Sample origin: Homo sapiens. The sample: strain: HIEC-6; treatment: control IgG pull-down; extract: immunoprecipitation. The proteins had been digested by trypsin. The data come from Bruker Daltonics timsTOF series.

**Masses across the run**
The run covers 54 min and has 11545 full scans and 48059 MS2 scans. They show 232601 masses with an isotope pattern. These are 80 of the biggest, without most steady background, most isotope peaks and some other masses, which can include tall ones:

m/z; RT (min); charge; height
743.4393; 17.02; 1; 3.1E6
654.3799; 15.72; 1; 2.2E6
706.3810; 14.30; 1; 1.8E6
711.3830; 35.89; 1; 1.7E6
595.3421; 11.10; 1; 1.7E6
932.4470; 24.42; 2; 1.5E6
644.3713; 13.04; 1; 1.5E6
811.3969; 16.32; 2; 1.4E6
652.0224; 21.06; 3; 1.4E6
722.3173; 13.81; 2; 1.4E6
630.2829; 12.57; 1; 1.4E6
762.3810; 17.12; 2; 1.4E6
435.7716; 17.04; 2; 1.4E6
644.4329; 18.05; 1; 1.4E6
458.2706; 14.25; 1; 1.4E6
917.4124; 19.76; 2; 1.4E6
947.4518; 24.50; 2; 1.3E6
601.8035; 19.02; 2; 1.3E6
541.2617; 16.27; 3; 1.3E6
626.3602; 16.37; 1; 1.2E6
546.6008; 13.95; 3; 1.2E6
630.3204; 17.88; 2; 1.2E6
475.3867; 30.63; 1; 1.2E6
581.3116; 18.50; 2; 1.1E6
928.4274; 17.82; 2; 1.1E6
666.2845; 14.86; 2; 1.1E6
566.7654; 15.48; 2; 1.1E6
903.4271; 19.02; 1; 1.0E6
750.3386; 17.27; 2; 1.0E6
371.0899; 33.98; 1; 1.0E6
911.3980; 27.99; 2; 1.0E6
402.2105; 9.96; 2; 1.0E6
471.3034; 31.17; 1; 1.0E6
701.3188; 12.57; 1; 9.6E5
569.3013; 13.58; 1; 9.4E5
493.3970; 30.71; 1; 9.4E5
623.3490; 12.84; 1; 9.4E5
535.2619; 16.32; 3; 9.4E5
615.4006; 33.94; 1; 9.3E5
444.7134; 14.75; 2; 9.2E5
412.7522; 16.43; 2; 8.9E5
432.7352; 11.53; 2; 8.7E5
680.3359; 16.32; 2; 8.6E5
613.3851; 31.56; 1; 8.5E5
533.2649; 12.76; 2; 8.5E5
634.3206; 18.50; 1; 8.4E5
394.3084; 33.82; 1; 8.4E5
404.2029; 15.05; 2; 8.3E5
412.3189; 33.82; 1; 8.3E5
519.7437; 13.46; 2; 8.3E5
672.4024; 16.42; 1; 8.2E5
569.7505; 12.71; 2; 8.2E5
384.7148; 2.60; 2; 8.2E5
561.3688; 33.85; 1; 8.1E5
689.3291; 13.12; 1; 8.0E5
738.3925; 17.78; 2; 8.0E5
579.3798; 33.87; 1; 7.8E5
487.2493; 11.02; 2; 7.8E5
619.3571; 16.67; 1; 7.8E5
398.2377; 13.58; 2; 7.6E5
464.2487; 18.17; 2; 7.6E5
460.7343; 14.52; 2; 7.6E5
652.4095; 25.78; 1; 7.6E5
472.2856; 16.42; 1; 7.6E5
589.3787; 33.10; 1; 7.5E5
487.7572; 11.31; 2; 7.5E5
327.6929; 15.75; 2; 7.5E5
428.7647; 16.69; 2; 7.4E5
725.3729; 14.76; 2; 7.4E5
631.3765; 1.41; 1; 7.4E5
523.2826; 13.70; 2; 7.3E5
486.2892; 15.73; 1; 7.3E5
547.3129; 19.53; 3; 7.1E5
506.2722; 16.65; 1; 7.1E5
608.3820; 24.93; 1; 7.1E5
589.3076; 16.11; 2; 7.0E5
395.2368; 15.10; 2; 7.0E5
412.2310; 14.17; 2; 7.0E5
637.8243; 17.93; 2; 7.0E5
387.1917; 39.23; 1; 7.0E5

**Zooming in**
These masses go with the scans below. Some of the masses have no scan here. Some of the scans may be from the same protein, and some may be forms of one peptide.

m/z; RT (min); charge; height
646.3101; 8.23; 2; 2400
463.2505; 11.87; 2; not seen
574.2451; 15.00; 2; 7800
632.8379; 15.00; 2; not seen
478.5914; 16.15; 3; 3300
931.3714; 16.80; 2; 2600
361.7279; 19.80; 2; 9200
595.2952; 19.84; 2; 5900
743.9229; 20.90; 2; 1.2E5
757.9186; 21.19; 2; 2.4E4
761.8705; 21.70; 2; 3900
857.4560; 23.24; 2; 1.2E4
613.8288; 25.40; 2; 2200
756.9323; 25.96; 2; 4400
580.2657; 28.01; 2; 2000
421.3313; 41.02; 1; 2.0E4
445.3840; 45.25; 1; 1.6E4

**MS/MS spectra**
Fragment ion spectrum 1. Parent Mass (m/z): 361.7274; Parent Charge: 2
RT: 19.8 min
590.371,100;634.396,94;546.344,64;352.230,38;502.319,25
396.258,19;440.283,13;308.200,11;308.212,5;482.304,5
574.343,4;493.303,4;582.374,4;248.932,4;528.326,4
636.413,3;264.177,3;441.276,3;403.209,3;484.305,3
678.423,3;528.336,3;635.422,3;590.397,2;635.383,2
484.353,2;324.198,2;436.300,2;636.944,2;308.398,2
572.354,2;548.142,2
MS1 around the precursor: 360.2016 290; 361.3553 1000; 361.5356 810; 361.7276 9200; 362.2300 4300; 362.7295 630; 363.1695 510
Candidates, best first: none found

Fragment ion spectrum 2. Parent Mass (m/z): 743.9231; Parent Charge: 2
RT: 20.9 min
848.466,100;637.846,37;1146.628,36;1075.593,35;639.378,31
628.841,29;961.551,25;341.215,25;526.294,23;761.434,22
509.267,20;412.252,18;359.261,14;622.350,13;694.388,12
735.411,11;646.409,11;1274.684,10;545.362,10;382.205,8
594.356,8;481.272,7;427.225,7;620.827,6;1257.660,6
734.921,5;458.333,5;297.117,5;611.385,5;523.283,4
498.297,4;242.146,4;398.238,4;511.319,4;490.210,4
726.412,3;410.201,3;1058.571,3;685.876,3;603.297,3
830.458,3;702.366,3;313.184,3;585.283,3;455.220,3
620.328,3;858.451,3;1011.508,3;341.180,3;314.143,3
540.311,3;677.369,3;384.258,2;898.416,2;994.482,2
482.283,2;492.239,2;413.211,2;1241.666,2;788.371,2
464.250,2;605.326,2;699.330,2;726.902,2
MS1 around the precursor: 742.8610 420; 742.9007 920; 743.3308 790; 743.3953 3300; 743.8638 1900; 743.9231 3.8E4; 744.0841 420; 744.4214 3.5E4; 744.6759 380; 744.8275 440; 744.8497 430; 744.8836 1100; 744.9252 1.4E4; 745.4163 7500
Candidates, best first:
1. VLQANISDTSVIVK [very high]
Peak labels:
242.146: int LQ
313.184: int LQA
314.143: int QAN
341.215: b3+
359.261: y3+
384.258: a4+
412.252: b4+
427.225: int LQAN
458.333: y4+
498.297: a5+
509.267: b5-NH3+
526.294: b5+
545.362: y5+
611.385: a6+
622.350: b6-NH3+
628.841: y12-H2O++
637.846: y12++
639.378: b6+
646.409: y6+
685.876: y13-NH3++
694.388: y13++
726.412: b7+
734.921: p-H2O++
735.411: p-NH3++
761.434: y7+
830.458: y8-H2O+
848.466: y8+
961.551: y9+
1011.508: b10-H2O+
1058.571: y10-NH3+
1075.593: y10+
1146.628: y11+
1241.666: b12+
1257.660: y12-NH3+
1274.684: y12+

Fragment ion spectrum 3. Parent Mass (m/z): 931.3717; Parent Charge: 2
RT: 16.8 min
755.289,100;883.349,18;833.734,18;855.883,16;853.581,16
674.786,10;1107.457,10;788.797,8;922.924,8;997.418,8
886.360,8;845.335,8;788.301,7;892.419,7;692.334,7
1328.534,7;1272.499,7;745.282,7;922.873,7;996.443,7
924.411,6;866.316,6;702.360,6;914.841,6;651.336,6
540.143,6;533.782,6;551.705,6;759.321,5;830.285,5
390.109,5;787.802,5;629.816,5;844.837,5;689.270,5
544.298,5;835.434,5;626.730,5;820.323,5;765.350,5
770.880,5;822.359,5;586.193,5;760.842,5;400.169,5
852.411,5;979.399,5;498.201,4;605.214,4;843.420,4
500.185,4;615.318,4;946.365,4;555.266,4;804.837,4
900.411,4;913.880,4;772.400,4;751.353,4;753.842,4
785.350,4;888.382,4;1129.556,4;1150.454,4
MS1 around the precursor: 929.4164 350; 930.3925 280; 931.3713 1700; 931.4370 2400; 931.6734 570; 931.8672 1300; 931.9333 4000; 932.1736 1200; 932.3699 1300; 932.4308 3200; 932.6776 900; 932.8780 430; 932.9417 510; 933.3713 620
Candidates, best first:
1. SSLSC[+57.0215]GGGC[+57.0215]LQPC[+57.0215]C[+57.0215]YR [moderate]
Peak labels:
755.289: y5+
787.802: y13++
788.301: y13++ isotope
788.797: y13++ 2nd isotope
866.316: b9+
883.349: y6+
922.873: p-NH3++
979.399: b10+
996.443: y7+
1107.457: b11+

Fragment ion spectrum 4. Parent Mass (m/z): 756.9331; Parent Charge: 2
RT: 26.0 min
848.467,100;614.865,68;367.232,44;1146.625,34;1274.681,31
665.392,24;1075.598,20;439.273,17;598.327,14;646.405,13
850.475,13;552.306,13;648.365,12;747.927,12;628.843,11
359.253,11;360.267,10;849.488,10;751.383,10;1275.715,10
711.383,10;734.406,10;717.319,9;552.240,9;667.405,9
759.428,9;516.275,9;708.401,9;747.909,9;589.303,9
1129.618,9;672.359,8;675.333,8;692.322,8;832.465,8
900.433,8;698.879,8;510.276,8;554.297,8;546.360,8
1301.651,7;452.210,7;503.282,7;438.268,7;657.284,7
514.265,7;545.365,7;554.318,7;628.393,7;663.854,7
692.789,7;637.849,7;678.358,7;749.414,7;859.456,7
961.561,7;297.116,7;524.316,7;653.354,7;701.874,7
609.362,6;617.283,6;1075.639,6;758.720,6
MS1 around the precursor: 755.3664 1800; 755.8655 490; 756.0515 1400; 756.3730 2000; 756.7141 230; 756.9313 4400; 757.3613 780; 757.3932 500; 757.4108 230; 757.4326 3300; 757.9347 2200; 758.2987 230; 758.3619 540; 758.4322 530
Compared with scan 2, this peptide measures about 26.02 Da heavier. Recurring here: scan 2's y5+, y6+, y8+, y9+, y10+, y11+, y12+ and y12++. Shifted by that mass: that scan's b3+ to 367.232, b4+ to 438.268, b5+ to 552.306, b6+ to 665.392.
Candidates, best first:
1. [+26.0157]-VLQANISDTSVIVK [high]
Peak labels:
367.232: b3+
438.268: b4+
524.316: a5+
545.365: y5+
552.306: b5+
628.393: y6-H2O+
628.843: y12-H2O++
637.849: y12++
646.405: y6+
648.365: b6-NH3+
665.392: b6+
734.406: b7-H2O+
747.927: p-H2O++
848.467: y8+
961.561: y9+
1075.598: y10+
1129.618: y11-NH3+
1146.625: y11+
1274.681: y12+

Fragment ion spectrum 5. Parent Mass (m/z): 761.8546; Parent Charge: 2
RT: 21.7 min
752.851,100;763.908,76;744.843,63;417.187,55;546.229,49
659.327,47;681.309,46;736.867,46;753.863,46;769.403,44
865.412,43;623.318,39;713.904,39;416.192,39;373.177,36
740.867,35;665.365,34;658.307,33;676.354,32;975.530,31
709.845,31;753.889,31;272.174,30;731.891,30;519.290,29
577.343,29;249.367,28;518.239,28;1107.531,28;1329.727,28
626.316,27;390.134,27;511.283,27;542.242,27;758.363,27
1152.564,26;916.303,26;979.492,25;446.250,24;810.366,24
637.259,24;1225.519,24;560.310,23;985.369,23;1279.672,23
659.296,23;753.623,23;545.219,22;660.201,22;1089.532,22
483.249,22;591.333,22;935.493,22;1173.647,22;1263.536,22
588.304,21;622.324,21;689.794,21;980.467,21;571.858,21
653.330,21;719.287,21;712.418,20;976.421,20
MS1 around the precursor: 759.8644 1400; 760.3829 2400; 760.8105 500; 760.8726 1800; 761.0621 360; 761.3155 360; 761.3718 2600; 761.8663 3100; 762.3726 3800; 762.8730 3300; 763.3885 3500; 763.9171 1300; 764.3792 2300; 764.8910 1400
Candidates, best first: unknown

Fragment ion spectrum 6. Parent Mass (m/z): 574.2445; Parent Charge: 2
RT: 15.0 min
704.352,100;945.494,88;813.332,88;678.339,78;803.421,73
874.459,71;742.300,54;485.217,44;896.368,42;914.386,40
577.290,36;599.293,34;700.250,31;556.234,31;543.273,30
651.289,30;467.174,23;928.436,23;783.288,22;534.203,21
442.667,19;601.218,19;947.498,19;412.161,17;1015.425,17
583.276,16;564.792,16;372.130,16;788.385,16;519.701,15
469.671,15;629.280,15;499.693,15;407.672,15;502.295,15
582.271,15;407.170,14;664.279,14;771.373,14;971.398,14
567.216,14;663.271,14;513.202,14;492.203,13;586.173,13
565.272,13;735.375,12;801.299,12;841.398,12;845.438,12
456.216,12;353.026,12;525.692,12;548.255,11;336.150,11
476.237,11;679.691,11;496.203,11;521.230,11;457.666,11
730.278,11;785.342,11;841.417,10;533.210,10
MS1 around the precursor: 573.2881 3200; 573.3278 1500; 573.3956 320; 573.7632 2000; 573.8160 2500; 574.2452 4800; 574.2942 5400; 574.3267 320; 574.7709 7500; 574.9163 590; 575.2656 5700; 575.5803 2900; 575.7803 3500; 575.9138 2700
Candidates, best first:
1. LPC[+57.0215]NPC[+57.0215]ATTN [high]
Peak labels:
372.130: int PC[+57.0215]N
485.217: b4+
582.271: b5+
663.271: y6+
700.250: int PC[+57.0215]NPC[+57.0215]A
742.300: b6+
785.342: a7+
813.332: b7+
896.368: b8-H2O+
914.386: b8+
1015.425: b9+

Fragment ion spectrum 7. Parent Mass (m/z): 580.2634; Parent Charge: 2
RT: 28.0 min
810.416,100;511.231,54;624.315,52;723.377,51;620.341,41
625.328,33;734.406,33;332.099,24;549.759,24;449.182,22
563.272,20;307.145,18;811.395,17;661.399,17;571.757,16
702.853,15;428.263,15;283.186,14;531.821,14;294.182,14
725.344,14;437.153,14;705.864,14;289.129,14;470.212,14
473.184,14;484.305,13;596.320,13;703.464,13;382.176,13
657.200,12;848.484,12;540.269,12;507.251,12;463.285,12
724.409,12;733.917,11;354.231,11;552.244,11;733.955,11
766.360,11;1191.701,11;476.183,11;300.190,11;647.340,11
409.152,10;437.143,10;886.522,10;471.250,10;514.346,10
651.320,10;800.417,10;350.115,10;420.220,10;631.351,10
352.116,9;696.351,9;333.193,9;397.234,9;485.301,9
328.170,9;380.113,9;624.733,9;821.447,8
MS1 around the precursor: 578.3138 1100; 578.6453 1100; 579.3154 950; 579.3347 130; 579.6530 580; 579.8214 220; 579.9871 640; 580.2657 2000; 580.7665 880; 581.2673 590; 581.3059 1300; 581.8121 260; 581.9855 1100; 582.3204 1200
Candidates, best first:
1. [+42.0106]-C[+57.0215]FSVLGFC[+57.0215]K [high]
Peak labels:
289.129: y2-H2O+
300.190: int SVL
307.145: y2+
350.115: b2+
409.152: a3+
437.153: b3+
511.231: y4+
571.757: p-NH3++
624.315: y5+
723.377: y6+
810.416: y7+

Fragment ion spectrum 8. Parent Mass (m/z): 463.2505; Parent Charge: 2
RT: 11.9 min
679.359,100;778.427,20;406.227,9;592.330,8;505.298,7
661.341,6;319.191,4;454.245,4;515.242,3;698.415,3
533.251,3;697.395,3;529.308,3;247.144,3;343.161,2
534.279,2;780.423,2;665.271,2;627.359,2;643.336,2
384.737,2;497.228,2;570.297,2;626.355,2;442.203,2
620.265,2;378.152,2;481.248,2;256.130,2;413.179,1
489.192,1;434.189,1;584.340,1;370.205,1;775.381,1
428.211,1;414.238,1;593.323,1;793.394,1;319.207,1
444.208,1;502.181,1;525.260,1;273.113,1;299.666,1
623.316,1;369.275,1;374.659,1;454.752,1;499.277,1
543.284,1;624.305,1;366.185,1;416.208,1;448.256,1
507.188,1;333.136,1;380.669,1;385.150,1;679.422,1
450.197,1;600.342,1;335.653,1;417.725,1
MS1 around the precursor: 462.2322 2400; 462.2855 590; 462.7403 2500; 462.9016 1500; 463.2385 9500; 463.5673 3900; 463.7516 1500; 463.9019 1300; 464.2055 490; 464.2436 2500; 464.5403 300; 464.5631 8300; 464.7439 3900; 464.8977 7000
Candidates, best first:
1. FVSSVSTAK [very high]
Peak labels:
247.144: b2+
406.227: y4+
454.245: p-H2O++
505.298: y5+
592.330: y6+
661.341: y7-H2O+
679.359: y7+
778.427: y8+

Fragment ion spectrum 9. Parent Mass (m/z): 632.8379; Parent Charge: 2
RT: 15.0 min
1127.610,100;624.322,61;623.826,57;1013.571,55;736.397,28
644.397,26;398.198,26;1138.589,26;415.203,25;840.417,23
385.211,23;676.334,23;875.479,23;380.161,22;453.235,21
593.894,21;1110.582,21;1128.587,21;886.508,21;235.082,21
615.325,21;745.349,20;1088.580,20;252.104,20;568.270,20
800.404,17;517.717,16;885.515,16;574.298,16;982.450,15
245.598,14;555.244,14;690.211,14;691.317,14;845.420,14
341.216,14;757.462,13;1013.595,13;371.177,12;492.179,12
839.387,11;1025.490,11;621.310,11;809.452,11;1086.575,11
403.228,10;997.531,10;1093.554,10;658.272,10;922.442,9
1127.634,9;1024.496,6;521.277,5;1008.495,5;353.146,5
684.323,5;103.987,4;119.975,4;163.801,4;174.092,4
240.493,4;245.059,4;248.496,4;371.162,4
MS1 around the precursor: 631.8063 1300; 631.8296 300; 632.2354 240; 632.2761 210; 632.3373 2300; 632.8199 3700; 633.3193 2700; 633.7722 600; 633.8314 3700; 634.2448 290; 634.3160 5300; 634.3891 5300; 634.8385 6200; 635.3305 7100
Candidates, best first:
1. HNQQLIQEVR [very high]
Peak labels:
235.082: b2-NH3+
252.104: b2+
380.161: b3+
403.228: y3+
621.310: b5+
623.826: p-H2O++
624.322: p-NH3++
757.462: y6+
845.420: b7-NH3+
885.515: y7+
1013.571: y8+
1110.582: y9-NH3+
1127.610: y9+

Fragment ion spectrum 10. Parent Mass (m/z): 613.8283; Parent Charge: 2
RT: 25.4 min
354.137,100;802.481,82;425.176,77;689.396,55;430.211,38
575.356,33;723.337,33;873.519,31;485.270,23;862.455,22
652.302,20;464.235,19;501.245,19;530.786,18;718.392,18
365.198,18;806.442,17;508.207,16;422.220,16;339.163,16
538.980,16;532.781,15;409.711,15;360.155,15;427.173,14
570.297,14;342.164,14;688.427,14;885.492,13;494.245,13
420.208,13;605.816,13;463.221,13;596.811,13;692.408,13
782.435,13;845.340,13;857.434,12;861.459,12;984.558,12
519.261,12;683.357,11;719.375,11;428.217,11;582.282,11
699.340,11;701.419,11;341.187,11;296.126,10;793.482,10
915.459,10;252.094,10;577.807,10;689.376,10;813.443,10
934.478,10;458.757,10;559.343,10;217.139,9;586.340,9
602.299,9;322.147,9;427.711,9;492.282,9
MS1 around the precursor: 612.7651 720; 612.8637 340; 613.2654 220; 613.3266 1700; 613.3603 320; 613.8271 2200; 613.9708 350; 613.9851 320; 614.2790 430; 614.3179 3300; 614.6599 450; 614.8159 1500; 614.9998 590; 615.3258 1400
Candidates, best first:
1. [-17.0265]-QNQALNAMLIK [very high]
Peak labels:
354.137: b3+
425.176: b4+
430.211: int LNAM
575.356: y5+
652.302: b6+
689.396: y6+
723.337: b7+
802.481: y7+
873.519: y8+
984.558: y9-NH3+

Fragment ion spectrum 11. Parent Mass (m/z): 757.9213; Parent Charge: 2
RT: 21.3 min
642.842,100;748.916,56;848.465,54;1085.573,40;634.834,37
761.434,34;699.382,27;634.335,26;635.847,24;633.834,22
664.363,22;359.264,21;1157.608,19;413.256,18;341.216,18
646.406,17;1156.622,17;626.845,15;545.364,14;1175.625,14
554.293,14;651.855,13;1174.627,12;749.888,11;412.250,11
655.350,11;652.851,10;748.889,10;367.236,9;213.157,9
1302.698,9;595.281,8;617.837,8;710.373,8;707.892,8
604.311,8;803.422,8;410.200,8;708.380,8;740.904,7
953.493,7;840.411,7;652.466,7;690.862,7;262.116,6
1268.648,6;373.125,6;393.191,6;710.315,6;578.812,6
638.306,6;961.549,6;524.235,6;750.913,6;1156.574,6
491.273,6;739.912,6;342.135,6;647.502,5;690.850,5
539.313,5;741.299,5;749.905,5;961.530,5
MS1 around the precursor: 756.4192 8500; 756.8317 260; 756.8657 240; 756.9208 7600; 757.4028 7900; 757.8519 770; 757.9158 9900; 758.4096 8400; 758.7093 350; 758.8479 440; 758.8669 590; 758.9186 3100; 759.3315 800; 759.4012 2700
Candidates, best first: no reliable match

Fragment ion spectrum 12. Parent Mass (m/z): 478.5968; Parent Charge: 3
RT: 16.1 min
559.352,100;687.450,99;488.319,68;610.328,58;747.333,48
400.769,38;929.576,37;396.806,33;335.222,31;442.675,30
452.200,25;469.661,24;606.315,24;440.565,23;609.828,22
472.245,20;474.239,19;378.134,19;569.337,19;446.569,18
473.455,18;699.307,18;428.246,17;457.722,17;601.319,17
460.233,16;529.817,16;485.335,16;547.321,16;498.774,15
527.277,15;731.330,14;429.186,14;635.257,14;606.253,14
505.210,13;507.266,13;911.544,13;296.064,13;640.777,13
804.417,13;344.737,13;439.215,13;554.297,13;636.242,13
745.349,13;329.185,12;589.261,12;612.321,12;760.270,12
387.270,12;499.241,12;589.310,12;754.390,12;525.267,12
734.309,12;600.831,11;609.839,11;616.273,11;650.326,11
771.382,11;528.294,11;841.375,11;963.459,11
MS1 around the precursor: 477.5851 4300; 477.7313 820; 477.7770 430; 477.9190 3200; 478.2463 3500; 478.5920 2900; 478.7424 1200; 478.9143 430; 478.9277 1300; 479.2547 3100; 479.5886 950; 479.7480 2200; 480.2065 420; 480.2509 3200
Candidates, best first:
1. SKC[+57.0215]EEIKATVIR [very high]
Peak labels:
335.222: y6-H2O++
387.270: y3+
400.769: y7++
488.319: y4+
505.210: b4+
529.817: y9++
559.352: y5+
600.831: y10-H2O++
601.319: y10-NH3++
609.828: y10++
687.450: y6+
747.333: b6+
929.576: y8+

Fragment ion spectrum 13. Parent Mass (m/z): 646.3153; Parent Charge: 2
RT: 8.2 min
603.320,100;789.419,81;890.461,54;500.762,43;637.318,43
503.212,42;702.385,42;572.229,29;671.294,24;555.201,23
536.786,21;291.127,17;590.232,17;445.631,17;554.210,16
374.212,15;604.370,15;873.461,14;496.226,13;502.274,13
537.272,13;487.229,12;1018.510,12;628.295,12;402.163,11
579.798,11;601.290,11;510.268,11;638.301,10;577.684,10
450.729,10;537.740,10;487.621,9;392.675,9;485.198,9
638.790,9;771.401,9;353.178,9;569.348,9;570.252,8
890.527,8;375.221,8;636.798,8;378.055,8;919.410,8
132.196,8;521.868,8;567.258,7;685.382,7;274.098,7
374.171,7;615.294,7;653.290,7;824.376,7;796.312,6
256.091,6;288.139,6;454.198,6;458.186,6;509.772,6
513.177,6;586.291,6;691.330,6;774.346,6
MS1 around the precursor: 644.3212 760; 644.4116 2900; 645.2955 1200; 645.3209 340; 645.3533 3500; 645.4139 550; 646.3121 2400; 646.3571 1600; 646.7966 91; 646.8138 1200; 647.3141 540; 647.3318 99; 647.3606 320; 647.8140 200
Candidates, best first:
1. DSAQTSVTQAQR [very high]
Peak labels:
256.091: b3-H2O+
274.098: b3+
374.212: y3+
402.163: b4+
485.198: b5-H2O+
500.762: y9-H2O++
502.274: y4+
503.212: b5+
509.772: y9++
572.229: b6-H2O+
579.798: y11-H2O++
586.291: y5-NH3+
590.232: b6+
603.320: y5+
637.318: p-H2O++
671.294: b7-H2O+
702.385: y6+
771.401: y7-H2O+
789.419: y7+
890.461: y8+
1018.510: y9+

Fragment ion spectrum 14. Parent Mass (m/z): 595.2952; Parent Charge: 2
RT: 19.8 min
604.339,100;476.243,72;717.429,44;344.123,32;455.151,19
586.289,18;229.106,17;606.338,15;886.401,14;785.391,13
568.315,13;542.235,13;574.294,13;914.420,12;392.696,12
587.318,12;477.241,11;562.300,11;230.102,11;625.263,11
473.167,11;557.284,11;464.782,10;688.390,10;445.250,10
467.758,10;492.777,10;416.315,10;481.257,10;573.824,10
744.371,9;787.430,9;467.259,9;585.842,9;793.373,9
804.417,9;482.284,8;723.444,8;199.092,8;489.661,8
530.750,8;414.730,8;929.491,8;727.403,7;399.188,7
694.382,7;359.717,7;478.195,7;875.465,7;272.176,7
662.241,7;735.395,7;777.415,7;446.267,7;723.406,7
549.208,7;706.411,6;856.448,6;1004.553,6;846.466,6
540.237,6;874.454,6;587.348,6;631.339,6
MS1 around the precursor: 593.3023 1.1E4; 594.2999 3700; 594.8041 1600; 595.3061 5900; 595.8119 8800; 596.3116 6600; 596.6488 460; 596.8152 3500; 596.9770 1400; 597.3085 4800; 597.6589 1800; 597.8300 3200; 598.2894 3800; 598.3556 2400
Candidates, best first:
1. C[+39.9949]ISELKAETR [moderate]
Peak labels:
344.123: b3+
414.730: y7-H2O++
455.151: b4-H2O+
467.259: y8++
467.758: y8++ isotope
473.167: b4+
476.243: y4+
586.289: p-H2O++
587.318: y5-NH3+
604.339: y5+
717.429: y6+
785.391: b7+
846.466: y7+
914.420: b8+

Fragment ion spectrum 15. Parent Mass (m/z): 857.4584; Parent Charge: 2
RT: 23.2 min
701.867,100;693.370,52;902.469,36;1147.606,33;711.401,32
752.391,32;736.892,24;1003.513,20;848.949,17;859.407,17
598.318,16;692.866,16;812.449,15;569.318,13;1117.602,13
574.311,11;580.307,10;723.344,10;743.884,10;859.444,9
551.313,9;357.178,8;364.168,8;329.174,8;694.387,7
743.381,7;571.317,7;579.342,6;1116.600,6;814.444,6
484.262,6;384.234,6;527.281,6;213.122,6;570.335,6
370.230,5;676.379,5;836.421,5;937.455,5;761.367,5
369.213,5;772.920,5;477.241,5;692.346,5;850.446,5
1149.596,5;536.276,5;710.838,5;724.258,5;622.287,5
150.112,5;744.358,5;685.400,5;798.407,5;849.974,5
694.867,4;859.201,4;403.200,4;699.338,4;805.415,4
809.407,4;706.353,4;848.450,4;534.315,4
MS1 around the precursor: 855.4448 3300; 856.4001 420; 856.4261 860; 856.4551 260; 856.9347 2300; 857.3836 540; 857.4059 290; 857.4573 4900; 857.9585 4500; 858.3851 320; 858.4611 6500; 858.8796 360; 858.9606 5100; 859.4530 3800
Candidates, best first: no peptide assigned

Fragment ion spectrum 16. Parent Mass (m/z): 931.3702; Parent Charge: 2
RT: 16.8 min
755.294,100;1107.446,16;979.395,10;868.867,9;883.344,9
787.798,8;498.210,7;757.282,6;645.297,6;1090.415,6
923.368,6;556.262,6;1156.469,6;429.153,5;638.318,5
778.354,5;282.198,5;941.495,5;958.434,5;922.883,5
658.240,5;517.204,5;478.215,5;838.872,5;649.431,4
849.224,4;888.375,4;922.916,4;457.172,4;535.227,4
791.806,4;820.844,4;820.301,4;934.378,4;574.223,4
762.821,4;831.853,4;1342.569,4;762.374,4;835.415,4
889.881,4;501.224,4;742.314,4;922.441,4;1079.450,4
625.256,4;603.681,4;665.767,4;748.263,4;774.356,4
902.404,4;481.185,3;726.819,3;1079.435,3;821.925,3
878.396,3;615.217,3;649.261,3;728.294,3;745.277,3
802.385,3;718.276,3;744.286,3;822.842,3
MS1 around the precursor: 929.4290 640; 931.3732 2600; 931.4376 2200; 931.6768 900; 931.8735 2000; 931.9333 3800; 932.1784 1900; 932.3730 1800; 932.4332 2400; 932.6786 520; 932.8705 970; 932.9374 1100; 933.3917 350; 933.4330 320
Candidates, best first:
1. SSLSC[+57.0215]GGGC[+57.0215]LQPC[+57.0215]C[+57.0215]YR [very high]
Peak labels:
481.185: y3-NH3+
498.210: y3+
517.204: b5-H2O+
574.223: b6-H2O+
649.261: b7+
658.240: y4+
744.286: y12++
755.294: y5+
787.798: y13++
883.344: y6+
979.395: b10+
1079.450: a11+
1090.415: b11-NH3+
1107.446: b11+
1156.469: y8+

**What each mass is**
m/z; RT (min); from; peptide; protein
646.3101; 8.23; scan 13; DSAQTSVTQAQR; NUMA1
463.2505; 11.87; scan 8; FVSSVSTAK; CDK5RAP2
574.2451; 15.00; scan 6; LPC[+57.0215]NPC[+57.0215]ATTN; -
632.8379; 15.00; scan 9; HNQQLIQEVR; CDK5RAP2
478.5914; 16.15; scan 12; SKC[+57.0215]EEIKATVIR; -
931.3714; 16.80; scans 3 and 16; SSLSC[+57.0215]GGGC[+57.0215]LQPC[+57.0215]C[+57.0215]YR; -
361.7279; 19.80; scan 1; unassigned; -
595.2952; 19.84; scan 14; C[+39.9949]ISELKAETR (uncertain); NUMA1, if the peptide is right
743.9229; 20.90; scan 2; VLQANISDTSVIVK; -
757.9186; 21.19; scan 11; unassigned; -
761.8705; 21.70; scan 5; unassigned; -
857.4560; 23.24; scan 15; unassigned; -
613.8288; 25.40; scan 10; [-17.0265]-QNQALNAMLIK; CDK5RAP2
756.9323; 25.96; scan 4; [+26.0157]-VLQANISDTSVIVK; -
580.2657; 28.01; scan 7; [+42.0106]-C[+57.0215]FSVLGFC[+57.0215]K; XRCC5
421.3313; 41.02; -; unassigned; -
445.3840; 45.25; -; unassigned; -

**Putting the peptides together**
- Scans 8, 9 and 10: 3 peptides of CDK5 regulatory subunit-associated protein 2 (CDK5RAP2, Q96SN8). These scans cover residues 1458-1468, 1518-1527 and 1779-1787 of its 1893 residues.